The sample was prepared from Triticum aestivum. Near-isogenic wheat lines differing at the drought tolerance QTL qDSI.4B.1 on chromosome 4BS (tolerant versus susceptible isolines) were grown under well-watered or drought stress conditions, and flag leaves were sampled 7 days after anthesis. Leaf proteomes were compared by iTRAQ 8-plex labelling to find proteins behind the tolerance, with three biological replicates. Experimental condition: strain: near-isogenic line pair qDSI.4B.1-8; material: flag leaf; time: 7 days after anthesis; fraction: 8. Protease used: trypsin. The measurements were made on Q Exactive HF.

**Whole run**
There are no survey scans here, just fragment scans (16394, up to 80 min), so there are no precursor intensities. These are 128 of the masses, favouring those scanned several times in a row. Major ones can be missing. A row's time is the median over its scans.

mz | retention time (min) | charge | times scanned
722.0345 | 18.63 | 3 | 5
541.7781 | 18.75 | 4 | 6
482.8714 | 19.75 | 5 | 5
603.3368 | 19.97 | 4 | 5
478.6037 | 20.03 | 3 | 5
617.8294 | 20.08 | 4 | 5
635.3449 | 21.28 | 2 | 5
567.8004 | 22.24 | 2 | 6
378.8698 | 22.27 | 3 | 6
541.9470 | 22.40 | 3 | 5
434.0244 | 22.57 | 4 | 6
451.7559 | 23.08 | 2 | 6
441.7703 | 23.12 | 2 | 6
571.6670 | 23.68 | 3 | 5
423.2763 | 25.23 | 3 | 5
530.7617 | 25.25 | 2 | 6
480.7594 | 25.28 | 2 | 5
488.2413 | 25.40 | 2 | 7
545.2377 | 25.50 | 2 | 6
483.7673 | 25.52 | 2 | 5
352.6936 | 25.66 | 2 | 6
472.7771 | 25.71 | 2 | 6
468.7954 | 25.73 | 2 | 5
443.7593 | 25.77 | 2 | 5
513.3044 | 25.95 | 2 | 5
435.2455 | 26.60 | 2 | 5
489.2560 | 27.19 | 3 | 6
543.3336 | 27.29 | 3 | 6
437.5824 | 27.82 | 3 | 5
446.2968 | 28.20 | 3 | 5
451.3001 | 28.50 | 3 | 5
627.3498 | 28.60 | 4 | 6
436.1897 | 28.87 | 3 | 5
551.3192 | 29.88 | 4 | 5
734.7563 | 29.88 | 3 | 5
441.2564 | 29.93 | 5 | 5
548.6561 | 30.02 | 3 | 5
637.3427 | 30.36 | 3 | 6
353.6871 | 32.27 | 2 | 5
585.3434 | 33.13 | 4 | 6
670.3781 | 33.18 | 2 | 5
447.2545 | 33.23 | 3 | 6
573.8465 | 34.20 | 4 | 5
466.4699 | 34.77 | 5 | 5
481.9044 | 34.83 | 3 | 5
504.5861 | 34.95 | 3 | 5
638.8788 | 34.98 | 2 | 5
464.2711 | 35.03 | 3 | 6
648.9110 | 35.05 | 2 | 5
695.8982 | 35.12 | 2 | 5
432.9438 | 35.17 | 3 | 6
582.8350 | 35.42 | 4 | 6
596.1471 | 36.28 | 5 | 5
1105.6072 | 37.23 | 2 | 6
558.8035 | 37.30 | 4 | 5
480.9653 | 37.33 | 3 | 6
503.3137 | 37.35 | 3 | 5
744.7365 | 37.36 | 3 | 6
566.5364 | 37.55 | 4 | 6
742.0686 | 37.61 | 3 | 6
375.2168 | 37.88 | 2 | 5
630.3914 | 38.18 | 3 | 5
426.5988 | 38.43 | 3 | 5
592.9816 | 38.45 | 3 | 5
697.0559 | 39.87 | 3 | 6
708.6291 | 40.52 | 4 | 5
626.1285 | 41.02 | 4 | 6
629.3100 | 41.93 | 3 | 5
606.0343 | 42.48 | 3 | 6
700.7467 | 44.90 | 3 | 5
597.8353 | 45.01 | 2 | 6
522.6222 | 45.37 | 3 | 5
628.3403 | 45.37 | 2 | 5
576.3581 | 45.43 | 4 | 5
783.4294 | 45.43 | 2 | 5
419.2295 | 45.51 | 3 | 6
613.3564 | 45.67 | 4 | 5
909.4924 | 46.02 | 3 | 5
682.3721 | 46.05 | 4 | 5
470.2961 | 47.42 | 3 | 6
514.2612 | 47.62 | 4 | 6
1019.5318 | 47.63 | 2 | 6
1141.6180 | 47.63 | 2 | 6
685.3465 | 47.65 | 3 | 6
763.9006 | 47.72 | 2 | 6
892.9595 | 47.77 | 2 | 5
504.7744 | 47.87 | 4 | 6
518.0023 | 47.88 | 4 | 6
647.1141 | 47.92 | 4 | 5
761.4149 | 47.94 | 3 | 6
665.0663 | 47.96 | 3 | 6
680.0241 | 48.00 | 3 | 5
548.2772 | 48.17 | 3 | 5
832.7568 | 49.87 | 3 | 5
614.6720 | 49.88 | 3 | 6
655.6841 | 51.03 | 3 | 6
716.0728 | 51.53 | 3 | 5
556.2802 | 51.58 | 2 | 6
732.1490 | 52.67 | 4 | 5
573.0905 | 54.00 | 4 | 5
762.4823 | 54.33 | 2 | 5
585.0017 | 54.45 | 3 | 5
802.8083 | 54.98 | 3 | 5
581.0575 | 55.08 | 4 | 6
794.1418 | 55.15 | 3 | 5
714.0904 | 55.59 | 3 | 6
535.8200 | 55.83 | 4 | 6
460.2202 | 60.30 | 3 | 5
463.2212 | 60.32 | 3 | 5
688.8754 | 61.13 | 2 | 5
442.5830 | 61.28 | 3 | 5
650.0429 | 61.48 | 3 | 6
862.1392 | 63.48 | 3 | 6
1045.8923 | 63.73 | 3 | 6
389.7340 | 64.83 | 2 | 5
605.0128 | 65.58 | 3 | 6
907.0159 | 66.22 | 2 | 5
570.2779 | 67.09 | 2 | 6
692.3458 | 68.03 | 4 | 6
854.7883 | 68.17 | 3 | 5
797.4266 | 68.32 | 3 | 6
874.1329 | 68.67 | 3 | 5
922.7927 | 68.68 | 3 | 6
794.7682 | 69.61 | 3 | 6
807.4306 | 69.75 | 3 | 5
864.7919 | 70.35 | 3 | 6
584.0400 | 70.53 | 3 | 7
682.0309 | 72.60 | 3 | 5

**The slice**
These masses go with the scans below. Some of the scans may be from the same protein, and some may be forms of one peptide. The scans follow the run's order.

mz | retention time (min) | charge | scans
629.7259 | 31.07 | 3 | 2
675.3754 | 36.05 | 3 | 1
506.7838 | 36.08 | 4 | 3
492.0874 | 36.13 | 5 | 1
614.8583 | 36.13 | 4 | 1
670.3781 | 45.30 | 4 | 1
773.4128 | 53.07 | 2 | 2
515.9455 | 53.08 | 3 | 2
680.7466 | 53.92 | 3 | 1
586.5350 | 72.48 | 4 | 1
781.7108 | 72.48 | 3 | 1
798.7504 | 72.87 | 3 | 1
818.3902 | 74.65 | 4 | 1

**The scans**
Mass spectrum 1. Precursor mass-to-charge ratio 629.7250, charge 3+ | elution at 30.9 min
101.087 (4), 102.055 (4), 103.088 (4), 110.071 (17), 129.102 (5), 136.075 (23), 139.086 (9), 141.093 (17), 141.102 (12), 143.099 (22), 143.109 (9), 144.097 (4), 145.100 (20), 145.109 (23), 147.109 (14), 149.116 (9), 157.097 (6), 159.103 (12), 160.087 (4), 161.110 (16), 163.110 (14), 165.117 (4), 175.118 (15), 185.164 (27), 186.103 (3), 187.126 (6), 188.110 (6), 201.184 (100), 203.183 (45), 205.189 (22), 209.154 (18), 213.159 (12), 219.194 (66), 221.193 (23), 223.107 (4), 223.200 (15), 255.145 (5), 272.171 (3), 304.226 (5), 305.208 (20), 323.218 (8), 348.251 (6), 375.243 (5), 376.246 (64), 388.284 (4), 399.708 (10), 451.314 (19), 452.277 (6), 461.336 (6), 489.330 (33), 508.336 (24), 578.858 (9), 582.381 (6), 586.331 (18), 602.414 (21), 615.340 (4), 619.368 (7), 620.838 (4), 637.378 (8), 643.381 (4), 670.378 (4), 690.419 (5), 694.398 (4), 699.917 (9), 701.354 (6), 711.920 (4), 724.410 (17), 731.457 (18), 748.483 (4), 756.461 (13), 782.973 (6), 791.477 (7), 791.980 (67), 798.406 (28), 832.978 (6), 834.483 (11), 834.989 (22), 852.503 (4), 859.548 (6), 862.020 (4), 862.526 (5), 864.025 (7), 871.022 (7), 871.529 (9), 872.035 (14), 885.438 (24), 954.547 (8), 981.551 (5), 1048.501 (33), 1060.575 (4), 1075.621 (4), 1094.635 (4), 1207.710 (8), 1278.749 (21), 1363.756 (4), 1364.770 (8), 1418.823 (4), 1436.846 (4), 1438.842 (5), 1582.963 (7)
Best hit: [+304.2054]-ALLEK[+304.2054]SEGK[+304.2054], 99%
Annotation: Imm-E 102.055, intact tag 305.208, a1 348.251, b1 376.246, y1 451.314, a2 461.336, b2 489.330, y2 508.336, y5++ 578.858, b5++ 582.381, b3 602.414, y3-H2O 619.368, y3 637.378, y6++ 643.381, b7++ 690.419, y7++ 699.917, y4 724.410, b4 731.457, y8++ 756.461, b8-H2O 1418.823, b8 1436.846

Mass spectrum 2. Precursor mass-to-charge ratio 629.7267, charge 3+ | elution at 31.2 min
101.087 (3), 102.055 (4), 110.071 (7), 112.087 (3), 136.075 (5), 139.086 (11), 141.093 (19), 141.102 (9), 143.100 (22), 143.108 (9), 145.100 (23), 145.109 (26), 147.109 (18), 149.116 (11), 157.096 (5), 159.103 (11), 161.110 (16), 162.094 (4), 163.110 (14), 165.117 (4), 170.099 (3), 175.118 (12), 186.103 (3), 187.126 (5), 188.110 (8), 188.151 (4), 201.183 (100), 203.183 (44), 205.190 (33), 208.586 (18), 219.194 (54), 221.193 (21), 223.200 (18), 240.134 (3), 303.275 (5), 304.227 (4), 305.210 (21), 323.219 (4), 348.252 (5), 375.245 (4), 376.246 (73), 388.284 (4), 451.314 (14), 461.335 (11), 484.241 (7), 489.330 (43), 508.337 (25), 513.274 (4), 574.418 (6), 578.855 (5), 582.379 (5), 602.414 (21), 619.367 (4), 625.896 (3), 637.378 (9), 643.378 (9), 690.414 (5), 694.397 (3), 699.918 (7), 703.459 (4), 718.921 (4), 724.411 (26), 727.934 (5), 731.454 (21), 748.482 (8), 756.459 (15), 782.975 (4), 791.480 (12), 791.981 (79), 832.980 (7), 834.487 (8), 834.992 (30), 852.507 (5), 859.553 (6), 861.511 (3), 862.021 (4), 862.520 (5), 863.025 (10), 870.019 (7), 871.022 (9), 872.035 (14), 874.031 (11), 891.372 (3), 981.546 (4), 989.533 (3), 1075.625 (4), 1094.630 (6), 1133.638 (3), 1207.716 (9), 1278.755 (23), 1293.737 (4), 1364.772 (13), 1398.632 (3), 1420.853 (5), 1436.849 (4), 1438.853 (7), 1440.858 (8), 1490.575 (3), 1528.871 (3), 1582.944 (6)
The same precursor as scan 1 and at about the same time. Shared peaks include that scan's y1, y2, y3, y4, y5++, y6++, y7++ and y8++.
Best hit: [+304.2054]-ALLEK[+304.2054]SEGK[+304.2054], 99%
Annotation: Imm-E 102.055, intact tag 305.210, a1 348.252, b1 376.246, y1 451.314, a2 461.335, b2 489.330, y2 508.337, a3 574.418, y5++ 578.855, b5++ 582.379, b3 602.414, y3-H2O 619.367, b6++ 625.896, y3 637.378, y6++ 643.378, b7++ 690.414, y7++ 699.918, a4 703.459, b8++ 718.921, y4 724.411, b4 731.454, y8++ 756.459, b8 1436.849

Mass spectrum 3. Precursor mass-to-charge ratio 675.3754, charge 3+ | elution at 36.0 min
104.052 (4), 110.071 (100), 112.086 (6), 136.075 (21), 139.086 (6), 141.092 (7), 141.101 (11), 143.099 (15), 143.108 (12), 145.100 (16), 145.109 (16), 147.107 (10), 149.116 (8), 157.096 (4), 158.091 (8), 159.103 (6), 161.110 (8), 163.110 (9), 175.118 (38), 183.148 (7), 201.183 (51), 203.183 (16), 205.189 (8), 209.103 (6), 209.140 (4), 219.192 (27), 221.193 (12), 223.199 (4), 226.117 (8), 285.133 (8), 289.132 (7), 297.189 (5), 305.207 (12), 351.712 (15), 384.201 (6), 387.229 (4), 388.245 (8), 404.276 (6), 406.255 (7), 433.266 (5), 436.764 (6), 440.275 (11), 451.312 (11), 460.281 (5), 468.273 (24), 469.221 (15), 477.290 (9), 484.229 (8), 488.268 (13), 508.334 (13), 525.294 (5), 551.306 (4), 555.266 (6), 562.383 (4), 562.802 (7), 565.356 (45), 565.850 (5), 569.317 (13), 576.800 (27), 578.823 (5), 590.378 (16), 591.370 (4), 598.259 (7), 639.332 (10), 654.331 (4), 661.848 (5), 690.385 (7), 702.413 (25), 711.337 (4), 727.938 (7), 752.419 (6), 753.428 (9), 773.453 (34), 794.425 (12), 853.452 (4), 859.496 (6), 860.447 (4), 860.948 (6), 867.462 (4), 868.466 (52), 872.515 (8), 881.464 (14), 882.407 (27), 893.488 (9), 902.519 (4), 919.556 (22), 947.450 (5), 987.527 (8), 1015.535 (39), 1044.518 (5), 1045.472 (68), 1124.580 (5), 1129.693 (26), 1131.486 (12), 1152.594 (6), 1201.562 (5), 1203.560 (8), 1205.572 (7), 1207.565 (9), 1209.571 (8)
Best hit: [+304.2054]-TALYDFHVAHGGK[+304.2054], 99%
Annotation: Imm-H 110.071, Imm-Y 136.075, y4++ 351.712, int FHV 384.201, y5++ 387.229, b1 406.255, y6++ 436.764, y1 451.312, b2 477.290, y2 508.334, a3 562.383, y3 565.356, b7++ 576.800, y8++ 578.823, b3 590.378, b9++ 661.848, y4 702.413, b4 753.428, y5 773.453, b5 868.466, y6 872.515, b6 1015.535, b7 1152.594

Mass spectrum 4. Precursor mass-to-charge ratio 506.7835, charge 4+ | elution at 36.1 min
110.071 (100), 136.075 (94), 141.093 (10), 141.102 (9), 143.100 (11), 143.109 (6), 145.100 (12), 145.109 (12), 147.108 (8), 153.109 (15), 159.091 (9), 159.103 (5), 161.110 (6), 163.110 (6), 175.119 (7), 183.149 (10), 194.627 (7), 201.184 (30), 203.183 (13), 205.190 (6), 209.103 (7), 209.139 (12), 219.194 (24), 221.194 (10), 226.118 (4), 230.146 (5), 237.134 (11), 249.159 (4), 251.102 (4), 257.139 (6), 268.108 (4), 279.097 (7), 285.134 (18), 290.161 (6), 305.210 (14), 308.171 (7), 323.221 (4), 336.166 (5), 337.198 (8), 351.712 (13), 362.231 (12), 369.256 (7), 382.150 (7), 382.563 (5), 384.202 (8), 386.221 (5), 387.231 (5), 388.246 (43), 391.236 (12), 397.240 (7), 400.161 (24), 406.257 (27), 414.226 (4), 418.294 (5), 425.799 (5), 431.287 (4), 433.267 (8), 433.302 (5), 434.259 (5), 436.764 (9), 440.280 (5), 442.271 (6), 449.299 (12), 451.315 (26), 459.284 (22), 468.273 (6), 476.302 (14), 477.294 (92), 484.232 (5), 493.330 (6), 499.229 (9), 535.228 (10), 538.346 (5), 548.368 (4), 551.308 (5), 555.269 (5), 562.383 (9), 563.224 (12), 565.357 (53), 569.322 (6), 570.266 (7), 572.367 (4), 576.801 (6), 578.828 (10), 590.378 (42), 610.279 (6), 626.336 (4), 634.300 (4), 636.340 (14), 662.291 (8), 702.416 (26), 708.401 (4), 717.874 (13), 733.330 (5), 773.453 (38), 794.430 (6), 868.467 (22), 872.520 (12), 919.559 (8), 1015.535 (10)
The same neutral mass as scan 3, at another charge and at about the same time. Shared peaks include scan 3's y3, y4, y4++, y5, y5++, y6, y6++ and y8++.
Best hit: [+304.2054]-TALYDFHVAHGGK[+304.2054], 99%
Annotation: Imm-H 110.071, Imm-Y 136.075, int AH 209.103, int HV-CO 209.139, int HV 237.134, int YD-CO 251.102, int FH-CO 257.139, int YD 279.097, int FH 285.134, intact tag 305.210, int HVA 308.171, y7+++ 337.198, y4++ 351.712, int FHV 384.202, y8+++ 386.221, y5++ 387.231, int DFH 400.161, b1 406.257, y1-H2O 433.302, y6++ 436.764, a2 449.299, y1 451.315, b2-H2O 459.284, b2 477.294, int DFHV 499.229, a3 562.383, int YDFH 563.224, y3 565.357, b3-H2O 572.367, b7++ 576.801, y8++ 578.828, b3 590.378, b8++ 626.336, y9++ 636.340, y4 702.416, y10++ 717.874, y5 773.453, b5 868.467, y6 872.520, b6 1015.535

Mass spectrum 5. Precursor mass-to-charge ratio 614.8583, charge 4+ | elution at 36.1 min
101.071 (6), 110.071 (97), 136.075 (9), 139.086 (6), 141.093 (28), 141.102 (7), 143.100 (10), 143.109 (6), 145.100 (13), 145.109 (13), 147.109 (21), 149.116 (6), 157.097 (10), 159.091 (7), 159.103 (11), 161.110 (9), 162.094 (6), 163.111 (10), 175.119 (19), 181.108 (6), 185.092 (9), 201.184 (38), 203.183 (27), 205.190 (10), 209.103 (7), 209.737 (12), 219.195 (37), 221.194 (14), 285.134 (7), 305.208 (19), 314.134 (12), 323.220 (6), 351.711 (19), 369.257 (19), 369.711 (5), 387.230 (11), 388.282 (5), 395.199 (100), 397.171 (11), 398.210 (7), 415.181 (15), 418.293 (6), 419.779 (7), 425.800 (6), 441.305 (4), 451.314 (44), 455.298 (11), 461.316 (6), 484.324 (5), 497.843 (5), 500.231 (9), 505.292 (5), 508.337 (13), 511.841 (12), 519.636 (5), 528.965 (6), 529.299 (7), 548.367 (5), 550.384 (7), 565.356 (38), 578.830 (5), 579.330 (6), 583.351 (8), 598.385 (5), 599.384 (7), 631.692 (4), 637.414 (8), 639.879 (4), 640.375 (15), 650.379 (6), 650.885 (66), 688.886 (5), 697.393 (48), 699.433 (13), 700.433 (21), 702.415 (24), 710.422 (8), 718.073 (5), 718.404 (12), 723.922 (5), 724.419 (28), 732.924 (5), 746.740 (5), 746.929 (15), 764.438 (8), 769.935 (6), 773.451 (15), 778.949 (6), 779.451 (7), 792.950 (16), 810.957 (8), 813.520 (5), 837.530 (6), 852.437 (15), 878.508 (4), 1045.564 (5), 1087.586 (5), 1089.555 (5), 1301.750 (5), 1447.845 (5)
Compared with scan 4, this peptide measures about 432.30 Da heavier. The peaks in common include scan 4's y1, y3, y4, y4++, y5, y5++ and y8++. Moved by the same mass, divided by the ion's charge: scan 4's b7++ to 792.950 (b8++ here).
Best hit: [+304.2054]-K[+304.2054]TALYDFHVAHGGK[+304.2054], 99%
Annotation: Imm-H 110.071, Imm-Y 136.075, intact tag 305.208, y4++ 351.711, b1++ 369.257, y5++ 387.230, b2++ 419.779, y1 451.314, b3++ 455.298, y7++ 505.292, y2 508.337, b4++ 511.841, b8+++ 528.965, b8+++ isotope 529.299, y3 565.356, y8++ 578.830, y8++ isotope 579.330, b6++ 650.885, y4 702.415, b7++ 724.419, y5 773.451, b8++ 792.950

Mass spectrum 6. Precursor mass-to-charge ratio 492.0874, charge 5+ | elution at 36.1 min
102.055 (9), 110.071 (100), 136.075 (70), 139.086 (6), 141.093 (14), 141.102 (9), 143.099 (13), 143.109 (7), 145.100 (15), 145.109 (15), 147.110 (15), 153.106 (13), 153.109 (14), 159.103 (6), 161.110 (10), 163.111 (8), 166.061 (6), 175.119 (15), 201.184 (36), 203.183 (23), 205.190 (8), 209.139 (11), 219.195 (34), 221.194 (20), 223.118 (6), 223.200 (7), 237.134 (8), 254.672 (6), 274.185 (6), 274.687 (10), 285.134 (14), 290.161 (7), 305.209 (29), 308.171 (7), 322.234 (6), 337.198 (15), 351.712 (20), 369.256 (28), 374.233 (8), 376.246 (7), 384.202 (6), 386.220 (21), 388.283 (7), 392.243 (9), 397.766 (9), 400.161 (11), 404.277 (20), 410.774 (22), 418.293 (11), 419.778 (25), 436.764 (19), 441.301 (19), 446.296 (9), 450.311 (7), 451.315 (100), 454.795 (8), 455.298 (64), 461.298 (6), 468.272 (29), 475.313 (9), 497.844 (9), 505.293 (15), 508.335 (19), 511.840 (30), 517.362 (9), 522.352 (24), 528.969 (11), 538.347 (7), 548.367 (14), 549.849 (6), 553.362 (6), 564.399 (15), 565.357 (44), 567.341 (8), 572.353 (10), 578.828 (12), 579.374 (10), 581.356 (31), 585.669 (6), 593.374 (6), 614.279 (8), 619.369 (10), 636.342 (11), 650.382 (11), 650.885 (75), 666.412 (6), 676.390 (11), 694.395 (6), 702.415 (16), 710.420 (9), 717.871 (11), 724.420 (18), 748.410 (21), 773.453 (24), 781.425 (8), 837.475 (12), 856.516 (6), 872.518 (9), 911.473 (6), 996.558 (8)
Same neutral mass as scan 5, in a different charge state and at about the same time. Shared peaks include scan 5's y1, y2, y3, y4, y4++, y5, y7++ and y8++.
Best hit: [+304.2054]-K[+304.2054]TALYDFHVAHGGK[+304.2054], 99%
Annotation: Imm-H 110.071, Imm-Y 136.075, int HV-CO 209.139, int HV 237.134, y2++ 254.672, int FH 285.134, intact tag 305.209, int HVA 308.171, y7+++ 337.198, y4++ 351.712, b1++ 369.256, int FHV 384.202, y8+++ 386.220, int DFH 400.161, b2-H2O++ 410.774, b2++ 419.778, y6++ 436.764, b3-H2O++ 446.296, y1 451.315, b3++ 455.298, y7++ 505.293, y2 508.335, b4++ 511.840, b8+++ 528.969, y3 565.357, y8++ 578.828, b10+++ 585.669, b5++ 593.374, y9++ 636.342, b6++ 650.885, y4 702.415, y10++ 717.871, b7++ 724.420, y5 773.453, y6 872.518

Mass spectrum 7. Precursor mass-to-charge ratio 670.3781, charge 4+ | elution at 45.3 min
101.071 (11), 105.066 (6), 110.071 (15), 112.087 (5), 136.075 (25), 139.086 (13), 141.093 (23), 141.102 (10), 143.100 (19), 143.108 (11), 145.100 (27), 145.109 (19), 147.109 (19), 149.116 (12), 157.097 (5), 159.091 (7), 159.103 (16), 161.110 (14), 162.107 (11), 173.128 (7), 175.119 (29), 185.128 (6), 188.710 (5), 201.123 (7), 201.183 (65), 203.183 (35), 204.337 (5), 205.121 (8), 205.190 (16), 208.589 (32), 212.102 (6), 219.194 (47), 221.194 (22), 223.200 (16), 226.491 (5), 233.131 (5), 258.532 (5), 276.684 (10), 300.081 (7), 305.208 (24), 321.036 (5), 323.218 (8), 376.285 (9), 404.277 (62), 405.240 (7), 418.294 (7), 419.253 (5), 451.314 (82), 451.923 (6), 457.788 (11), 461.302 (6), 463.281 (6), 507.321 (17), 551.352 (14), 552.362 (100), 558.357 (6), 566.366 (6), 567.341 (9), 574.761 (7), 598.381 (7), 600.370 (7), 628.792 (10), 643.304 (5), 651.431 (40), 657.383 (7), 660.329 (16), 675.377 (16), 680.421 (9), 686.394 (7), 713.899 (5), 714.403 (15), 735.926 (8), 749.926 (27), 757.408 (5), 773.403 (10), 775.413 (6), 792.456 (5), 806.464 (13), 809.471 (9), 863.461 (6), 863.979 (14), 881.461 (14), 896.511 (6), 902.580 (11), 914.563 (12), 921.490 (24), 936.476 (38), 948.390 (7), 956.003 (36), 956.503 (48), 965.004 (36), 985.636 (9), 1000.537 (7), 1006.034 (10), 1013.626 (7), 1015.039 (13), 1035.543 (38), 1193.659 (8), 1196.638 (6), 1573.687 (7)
Best hit: [+304.2054]-VFTNDK[+304.2054]GGAIDDSVVTK[+304.2054], 90%
Annotation: y2++ 276.684, intact tag 305.208, a1 376.285, b1 404.277, y1 451.314, b2 551.352, y2 552.362, y3 651.431, b6++ 657.383, b8++ 714.403, b9++ 749.926, b10++ 806.464, b11++ 863.979, b5 881.461, b12++ 921.490, b13-H2O++ 956.003, b13-H2O++ isotope 956.503, b13++ 965.004, b14-NH3++ 1006.034

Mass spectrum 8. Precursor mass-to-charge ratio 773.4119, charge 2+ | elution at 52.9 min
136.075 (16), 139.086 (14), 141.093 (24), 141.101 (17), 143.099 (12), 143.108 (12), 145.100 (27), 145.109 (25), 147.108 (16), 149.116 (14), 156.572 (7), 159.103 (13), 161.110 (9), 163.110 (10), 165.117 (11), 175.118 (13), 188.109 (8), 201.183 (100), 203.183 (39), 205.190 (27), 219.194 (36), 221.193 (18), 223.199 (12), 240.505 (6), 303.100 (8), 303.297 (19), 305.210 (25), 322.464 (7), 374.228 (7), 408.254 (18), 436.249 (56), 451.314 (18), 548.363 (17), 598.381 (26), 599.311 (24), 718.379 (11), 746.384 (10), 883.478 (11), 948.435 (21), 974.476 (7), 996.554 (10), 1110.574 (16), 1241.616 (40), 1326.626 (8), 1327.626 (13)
Best hit: [+304.2054]-MYFSDFK[+304.2054], 98%
Annotation: Imm-Y 136.075, intact tag 305.210, a1 408.254, b1 436.249, y1 451.314, y2 598.381, b2 599.311, a3 718.379, b3 746.384, b5 948.435, y6 1110.574

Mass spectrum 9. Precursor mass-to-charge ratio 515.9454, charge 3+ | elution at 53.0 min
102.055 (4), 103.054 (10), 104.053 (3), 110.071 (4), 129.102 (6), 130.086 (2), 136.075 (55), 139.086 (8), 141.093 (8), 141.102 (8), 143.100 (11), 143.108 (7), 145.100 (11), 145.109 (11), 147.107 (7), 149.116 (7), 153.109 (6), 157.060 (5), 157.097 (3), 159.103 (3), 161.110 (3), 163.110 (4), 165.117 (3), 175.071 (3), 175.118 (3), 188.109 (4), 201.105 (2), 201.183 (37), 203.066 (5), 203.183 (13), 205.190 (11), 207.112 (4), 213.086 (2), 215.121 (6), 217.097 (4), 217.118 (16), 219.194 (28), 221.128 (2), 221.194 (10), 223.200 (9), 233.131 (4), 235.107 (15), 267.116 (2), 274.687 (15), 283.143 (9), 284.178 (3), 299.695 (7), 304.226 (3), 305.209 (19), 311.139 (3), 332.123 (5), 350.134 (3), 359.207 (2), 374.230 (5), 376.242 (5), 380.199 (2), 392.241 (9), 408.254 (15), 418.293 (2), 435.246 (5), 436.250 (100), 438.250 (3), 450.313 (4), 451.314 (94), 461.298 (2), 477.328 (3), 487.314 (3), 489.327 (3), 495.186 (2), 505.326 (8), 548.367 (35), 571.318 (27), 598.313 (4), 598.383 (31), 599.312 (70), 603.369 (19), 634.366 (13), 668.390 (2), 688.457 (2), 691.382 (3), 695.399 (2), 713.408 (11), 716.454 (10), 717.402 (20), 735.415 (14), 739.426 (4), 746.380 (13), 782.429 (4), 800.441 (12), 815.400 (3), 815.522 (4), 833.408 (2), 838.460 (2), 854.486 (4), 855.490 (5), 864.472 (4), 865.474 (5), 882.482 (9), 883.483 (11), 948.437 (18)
Same neutral mass as scan 8, at another charge and at about the same time. The peaks in common include that scan's b1, b2, b3, b5, y1 and y2.
Best hit: [+304.2054]-MYFSDFK[+304.2054], 99%
Annotation: Imm-M 104.053, Imm-Y 136.075, int SD-CO 175.071, int SD 203.066, int FS-CO 207.112, int FS-H2O 217.097, int FS 235.107, int YF-CO 283.143, y2++ 299.695, intact tag 305.209, int YF 311.139, int FSD-H2O 332.123, int FSD 350.134, a1 408.254, b1 436.250, y1 451.314, a2 571.318, y2 598.383, b2 599.312, y3-H2O 695.399, y3 713.408, b3 746.380, y4-H2O 782.429, y4 800.441, b4-H2O 815.400, b4 833.408, b5 948.437

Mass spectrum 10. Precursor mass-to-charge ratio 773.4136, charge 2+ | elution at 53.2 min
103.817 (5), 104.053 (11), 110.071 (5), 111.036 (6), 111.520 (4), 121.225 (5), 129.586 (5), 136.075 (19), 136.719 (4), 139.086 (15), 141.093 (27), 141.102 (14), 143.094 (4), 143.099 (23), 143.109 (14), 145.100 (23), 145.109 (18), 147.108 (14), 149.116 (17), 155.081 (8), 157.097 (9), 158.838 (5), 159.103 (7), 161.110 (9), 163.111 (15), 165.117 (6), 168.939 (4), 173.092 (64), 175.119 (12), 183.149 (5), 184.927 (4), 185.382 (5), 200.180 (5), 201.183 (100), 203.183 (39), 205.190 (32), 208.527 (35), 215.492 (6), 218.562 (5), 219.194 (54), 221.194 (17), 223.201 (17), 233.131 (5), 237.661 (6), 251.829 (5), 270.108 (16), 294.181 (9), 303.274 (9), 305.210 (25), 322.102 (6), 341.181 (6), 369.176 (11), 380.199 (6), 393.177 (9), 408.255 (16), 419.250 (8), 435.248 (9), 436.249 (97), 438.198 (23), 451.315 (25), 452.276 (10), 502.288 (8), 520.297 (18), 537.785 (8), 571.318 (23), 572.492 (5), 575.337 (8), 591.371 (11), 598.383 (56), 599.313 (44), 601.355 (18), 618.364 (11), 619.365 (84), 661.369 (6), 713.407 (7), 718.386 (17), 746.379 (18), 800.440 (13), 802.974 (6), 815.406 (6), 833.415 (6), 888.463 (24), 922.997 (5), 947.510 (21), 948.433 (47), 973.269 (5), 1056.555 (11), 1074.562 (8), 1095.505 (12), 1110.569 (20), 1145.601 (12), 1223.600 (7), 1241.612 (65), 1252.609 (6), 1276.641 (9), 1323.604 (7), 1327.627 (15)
The same neutral mass as scan 9, at another charge and at about the same time. Shared peaks include that scan's b2, b3, b4, b5, y1, y2, y3 and y4.
Best hit: [+304.2054]-MYFSDFK[+304.2054], 99%
Annotation: Imm-M 104.053, Imm-Y 136.075, intact tag 305.210, a1 408.255, b1 436.249, y1 451.315, a2 571.318, y2 598.383, b2 599.313, y3 713.407, a3 718.386, b3 746.379, y4 800.440, b4-H2O 815.406, b4 833.415, y5 947.510, b5 948.433, b6 1095.505, y6 1110.569

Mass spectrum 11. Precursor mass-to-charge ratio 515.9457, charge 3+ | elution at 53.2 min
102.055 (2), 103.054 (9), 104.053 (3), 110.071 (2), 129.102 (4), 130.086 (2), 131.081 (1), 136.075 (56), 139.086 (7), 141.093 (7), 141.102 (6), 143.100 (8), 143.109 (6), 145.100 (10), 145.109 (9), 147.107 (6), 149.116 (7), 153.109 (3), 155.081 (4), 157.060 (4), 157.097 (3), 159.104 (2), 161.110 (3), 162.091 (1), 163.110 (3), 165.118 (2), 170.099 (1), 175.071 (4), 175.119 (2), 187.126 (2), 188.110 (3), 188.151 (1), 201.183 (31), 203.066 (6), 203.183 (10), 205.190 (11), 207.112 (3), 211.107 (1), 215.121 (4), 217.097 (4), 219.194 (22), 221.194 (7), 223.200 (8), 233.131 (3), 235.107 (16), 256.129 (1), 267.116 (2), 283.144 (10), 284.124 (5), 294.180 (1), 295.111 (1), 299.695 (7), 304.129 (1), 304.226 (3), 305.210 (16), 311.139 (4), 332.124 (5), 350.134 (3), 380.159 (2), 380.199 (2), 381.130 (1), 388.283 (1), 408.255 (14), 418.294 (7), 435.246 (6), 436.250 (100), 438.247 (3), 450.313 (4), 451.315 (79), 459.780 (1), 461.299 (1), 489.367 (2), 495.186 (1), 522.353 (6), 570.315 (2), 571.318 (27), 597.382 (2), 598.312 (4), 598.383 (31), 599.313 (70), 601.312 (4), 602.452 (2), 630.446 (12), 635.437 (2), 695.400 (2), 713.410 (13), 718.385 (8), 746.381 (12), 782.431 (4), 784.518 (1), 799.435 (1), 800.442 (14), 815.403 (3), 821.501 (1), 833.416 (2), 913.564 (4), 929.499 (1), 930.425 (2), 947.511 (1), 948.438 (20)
Same precursor as scan 9 and at about the same time. Recurring here: scan 9's b3, b4, b5, y1, y2, y2++, y3 and y4.
Best hit: [+304.2054]-MYFSDFK[+304.2054], 99%
Annotation: Imm-M 104.053, Imm-Y 136.075, int SD-CO 175.071, int SD 203.066, int FS-CO 207.112, int FS-H2O 217.097, int FS 235.107, int YF-CO 283.144, y2++ 299.695, intact tag 305.210, int YF 311.139, int FSD-H2O 332.124, int FSD 350.134, a1 408.255, b1 436.250, y1 451.315, a2 571.318, y2 598.383, b2 599.313, y3-H2O 695.400, y3 713.410, a3 718.385, b3 746.381, y4-H2O 782.431, y4 800.442, b4-H2O 815.403, b4 833.416, y5-H2O 929.499, b5-H2O 930.425, y5 947.511, b5 948.438
Further peaks fit a co-eluting peptide: [+304.2054]-LVLPGELAK[+304.2054] (3+, m/z 516.67): y2 522.353, b3 630.446, y3 635.437, b5 784.518, y5 821.501, b6 913.564

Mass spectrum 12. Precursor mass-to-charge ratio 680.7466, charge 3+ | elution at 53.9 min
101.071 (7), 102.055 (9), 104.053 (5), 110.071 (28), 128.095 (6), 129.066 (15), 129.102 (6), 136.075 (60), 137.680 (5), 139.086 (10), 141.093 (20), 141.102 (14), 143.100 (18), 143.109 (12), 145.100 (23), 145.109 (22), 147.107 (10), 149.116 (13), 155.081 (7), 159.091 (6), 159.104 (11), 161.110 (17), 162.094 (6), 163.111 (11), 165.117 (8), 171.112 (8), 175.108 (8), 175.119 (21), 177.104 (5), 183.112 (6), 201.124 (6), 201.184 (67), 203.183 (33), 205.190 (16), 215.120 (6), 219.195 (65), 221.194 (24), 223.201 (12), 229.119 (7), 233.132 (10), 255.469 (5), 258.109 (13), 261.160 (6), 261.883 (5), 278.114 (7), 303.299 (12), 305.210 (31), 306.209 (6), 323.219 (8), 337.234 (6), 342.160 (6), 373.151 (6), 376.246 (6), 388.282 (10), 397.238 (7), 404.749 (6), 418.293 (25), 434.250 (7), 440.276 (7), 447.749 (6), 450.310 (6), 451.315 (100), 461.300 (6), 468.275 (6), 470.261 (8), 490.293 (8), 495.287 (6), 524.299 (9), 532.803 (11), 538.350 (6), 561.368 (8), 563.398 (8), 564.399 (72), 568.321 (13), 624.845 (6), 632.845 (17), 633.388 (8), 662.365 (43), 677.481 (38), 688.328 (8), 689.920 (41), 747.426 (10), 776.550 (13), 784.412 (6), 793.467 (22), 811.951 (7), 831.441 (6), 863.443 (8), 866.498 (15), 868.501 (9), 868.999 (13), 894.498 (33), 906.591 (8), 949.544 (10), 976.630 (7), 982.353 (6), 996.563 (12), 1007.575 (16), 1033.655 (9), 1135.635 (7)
Best hit: K[+304.2054]AEGGFLGAEVILK[+304.2054], 90% / [+304.2054]-KAEGGFLGAEVILK[+304.2054], 5%
The peaks do not settle the modification site.
Annotation for the leading candidate: Imm-E 102.055, int AEG 258.109, intact tag 305.210, b6++ 447.749, y1 451.315, b7-H2O++ 495.287, b8++ 532.803, y2 564.399, b9++ 568.321, b10++ 632.845, b3 633.388, y3 677.481, b5 747.426, y4 776.550, a6 866.498, b6 894.498, y6 976.630, b7 1007.575, y7 1033.655, b9 1135.635

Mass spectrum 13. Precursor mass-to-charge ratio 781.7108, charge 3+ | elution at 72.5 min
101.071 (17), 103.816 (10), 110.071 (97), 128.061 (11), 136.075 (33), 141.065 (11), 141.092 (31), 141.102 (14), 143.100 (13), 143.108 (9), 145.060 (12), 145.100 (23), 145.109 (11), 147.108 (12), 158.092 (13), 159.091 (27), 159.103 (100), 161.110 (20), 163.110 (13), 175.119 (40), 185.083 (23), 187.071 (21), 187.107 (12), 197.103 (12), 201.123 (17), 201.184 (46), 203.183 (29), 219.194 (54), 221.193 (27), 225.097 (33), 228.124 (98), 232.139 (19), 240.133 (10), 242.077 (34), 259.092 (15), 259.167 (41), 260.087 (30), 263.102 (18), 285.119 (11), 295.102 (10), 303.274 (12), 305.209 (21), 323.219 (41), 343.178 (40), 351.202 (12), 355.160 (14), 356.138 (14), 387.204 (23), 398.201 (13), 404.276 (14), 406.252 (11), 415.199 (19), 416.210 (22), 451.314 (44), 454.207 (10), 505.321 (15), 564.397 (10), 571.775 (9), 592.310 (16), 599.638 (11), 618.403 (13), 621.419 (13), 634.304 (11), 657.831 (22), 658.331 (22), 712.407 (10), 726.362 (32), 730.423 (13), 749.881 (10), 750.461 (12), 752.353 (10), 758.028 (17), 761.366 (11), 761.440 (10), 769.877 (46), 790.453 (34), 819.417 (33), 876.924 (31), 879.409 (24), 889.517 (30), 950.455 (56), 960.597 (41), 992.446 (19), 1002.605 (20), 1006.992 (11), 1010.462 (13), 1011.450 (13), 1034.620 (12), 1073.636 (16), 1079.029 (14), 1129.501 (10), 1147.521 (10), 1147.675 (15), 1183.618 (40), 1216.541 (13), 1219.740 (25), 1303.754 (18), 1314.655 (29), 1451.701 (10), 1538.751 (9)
Best hit: [+304.2054]-AN[+0.9840]GSLFDVSHMC[+45.9877]GLSLQGR, 30%
Annotation: Imm-Q 101.071, Imm-H 110.071, y1-NH3 158.092, y1 175.119, y2 232.139, y3-NH3 343.178, b10-H2O++ 658.331, y7-H2O 712.407, y7 730.423, y8 879.409, y9-H2O 992.446, y9 1010.462, y10-H2O 1129.501, y10 1147.521, y11-H2O 1216.541

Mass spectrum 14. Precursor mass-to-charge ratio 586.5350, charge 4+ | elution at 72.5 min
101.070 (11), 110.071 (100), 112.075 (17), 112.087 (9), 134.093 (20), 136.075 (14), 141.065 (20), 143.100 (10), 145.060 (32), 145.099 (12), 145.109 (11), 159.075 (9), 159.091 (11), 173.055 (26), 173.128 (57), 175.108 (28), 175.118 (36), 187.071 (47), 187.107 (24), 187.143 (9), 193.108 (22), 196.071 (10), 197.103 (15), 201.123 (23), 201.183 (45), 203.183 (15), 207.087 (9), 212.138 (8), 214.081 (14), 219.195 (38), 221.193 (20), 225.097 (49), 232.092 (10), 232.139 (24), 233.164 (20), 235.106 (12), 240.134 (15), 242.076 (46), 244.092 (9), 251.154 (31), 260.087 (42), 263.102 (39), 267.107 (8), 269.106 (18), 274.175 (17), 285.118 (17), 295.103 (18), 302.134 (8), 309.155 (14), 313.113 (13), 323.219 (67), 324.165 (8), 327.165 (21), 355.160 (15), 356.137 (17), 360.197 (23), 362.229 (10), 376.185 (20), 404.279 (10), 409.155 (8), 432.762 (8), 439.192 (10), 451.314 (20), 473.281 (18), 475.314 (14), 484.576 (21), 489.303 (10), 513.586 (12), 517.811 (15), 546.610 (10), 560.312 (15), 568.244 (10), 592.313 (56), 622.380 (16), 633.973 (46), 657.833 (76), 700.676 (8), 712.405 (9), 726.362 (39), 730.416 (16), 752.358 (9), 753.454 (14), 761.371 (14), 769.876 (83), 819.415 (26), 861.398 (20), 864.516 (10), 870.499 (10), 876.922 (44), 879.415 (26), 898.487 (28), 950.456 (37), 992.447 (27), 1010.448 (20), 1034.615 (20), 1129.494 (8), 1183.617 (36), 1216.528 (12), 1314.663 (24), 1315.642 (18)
Best hit: [+304.2054]-AN[+0.9840]GSLFDVSHMC[+45.9877]GLSLQGR, 75%
Annotation: Imm-Q 101.070, Imm-H 110.071, Imm-R-NH3 112.087, y1 175.118, y2 232.139, y3 360.197, y4 473.281, y5 560.312, y7-H2O 712.405, y7 730.416, y8-H2O 861.398, y8 879.415, y9-H2O 992.447, y9 1010.448, y10-H2O 1129.494, y11-H2O 1216.528, b10-H2O 1315.642

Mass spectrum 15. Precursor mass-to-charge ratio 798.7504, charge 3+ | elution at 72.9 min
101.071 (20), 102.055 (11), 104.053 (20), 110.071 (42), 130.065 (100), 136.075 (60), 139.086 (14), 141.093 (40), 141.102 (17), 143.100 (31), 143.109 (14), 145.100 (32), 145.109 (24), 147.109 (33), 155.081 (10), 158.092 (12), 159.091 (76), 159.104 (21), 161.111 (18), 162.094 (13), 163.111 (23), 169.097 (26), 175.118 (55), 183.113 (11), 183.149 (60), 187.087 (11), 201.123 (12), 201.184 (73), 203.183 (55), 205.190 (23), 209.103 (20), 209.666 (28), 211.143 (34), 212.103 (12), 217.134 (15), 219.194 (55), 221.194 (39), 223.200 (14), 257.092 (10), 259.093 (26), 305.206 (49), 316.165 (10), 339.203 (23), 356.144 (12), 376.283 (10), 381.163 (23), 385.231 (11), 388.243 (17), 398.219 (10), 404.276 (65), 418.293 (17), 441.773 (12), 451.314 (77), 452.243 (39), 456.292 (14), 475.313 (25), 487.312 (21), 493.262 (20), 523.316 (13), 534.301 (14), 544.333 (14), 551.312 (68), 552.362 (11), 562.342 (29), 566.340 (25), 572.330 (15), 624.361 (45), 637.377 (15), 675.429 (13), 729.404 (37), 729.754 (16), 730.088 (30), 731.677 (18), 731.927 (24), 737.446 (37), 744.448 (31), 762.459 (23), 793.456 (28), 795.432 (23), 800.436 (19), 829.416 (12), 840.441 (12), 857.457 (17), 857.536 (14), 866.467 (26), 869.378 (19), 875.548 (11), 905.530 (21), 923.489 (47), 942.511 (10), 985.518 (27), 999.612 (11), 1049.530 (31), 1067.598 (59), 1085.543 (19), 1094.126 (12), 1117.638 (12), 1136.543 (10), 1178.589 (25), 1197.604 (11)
Best hit: [+304.2054]-M[+15.9949]VPFAGWSMPIQYK[+304.2054]D, 99%
Annotation: Imm-Q 101.071, Imm-M 104.053, Imm-Y 136.075, Imm-W 159.091, int PFA 316.165, b1 452.243, b2-CH4SO 487.312, a2 523.316, y6++ 534.301, b2 551.312, y2 566.340, y3 729.404, b4 795.432, y4-NH3 840.441, y4 857.457, b5 866.467, b6 923.489, y6 1067.598, b8-H2O 1178.589

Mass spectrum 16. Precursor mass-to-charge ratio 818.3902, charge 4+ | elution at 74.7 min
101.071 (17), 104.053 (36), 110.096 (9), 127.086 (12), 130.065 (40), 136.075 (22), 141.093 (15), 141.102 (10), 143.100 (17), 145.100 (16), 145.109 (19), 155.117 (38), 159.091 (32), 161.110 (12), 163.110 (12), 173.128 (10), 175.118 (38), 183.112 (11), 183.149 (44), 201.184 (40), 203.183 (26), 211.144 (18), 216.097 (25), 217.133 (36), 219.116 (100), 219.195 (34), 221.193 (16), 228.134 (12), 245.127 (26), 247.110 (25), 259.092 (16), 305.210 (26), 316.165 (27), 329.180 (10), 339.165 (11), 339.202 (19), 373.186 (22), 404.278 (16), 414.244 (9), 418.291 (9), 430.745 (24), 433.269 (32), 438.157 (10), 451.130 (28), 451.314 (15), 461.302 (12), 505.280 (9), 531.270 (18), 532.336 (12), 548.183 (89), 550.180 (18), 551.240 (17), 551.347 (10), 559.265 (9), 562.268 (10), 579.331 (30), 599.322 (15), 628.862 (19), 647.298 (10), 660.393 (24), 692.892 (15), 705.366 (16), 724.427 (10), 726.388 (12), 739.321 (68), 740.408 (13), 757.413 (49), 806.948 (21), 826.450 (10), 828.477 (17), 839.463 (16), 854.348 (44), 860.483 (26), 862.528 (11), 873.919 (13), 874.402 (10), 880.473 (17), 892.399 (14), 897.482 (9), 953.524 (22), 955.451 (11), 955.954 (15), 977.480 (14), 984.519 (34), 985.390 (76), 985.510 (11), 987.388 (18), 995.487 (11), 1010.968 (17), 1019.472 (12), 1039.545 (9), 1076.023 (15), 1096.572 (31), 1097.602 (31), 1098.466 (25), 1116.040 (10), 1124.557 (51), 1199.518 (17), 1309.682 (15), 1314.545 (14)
Best hit: M[+15.9949]VPFAGWSMPIQYK[+304.2054]DTIMDSTLNC[+45.9877]R, 98%
Annotation: Imm-Q 101.071, Imm-M 104.053, Imm-Y 136.075, Imm-W 159.091, y1 175.118, b2-CH4SO 183.112, a2 219.116, b2 247.110, intact tag 305.210, a3 316.165, int TLN 329.180, int PIQ 339.202, int PFAG 373.186, y3 438.157, y4 551.240, int PFAGW 559.265, b5 562.268, int QYK[+304.2054] 724.427, y6 739.321, y7 854.348, y12++ 873.919, b8 892.399, y13++ 955.451, y13++ isotope 955.954, y8 985.390, y14-NH3++ 1010.968, y15++ 1076.023, y9 1098.466, y16-NH3++ 1116.040, y16++ 1124.557, y10 1199.518, y11 1314.545

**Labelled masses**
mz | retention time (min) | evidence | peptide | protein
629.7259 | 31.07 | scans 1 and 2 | [+304.2054]-ALLEK[+304.2054]SEGK[+304.2054] | Aminomethyltransferase (A0A9R1JBC1)
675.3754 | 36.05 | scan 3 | [+304.2054]-TALYDFHVAHGGK[+304.2054] | Aminomethyltransferase (A0A9R1JBC1)
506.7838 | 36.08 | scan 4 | [+304.2054]-TALYDFHVAHGGK[+304.2054] | Aminomethyltransferase (A0A9R1JBC1)
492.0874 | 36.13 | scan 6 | [+304.2054]-K[+304.2054]TALYDFHVAHGGK[+304.2054] | Aminomethyltransferase (A0A9R1JBC1)
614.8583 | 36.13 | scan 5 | [+304.2054]-K[+304.2054]TALYDFHVAHGGK[+304.2054] | Aminomethyltransferase (A0A9R1JBC1)
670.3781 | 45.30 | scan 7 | [+304.2054]-VFTNDK[+304.2054]GGAIDDSVVTK[+304.2054] | Aminomethyltransferase (A0A9R1JBC1)
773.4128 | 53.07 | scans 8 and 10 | [+304.2054]-MYFSDFK[+304.2054] | Aminomethyltransferase (A0A9R1JBC1)
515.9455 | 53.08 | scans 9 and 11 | [+304.2054]-MYFSDFK[+304.2054] | Aminomethyltransferase (A0A9R1JBC1)
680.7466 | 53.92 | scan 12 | K[+304.2054]AEGGFLGAEVILK[+304.2054] (site uncertain) | Aminomethyltransferase (A0A9R1JBC1)
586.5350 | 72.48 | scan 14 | [+304.2054]-AN[+0.9840]GSLFDVSHMC[+45.9877]GLSLQGR (uncertain) | Aminomethyltransferase (A0A9R1JBC1), if the peptide is right
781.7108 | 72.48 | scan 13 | [+304.2054]-AN[+0.9840]GSLFDVSHMC[+45.9877]GLSLQGR (only a guess) | Aminomethyltransferase (A0A9R1JBC1), if the peptide is right
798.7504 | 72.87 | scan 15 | [+304.2054]-M[+15.9949]VPFAGWSMPIQYK[+304.2054]D | Aminomethyltransferase (A0A9R1JBC1)
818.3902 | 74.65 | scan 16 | M[+15.9949]VPFAGWSMPIQYK[+304.2054]DTIMDSTLNC[+45.9877]R | Aminomethyltransferase (A0A9R1JBC1)

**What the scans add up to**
- Scans 1, 2, 3, 4, 5, 6, 7, 8, 9, 10, 11, 12, 15 and 16: 8 peptides of Aminomethyltransferase (CFC21_025505, A0A9R1JBC1). These scans cover residues 45-83, 128-144, 213-219, 256-264 and 309-322 of its 415 residues. Scans 13 and 14 may belong here too.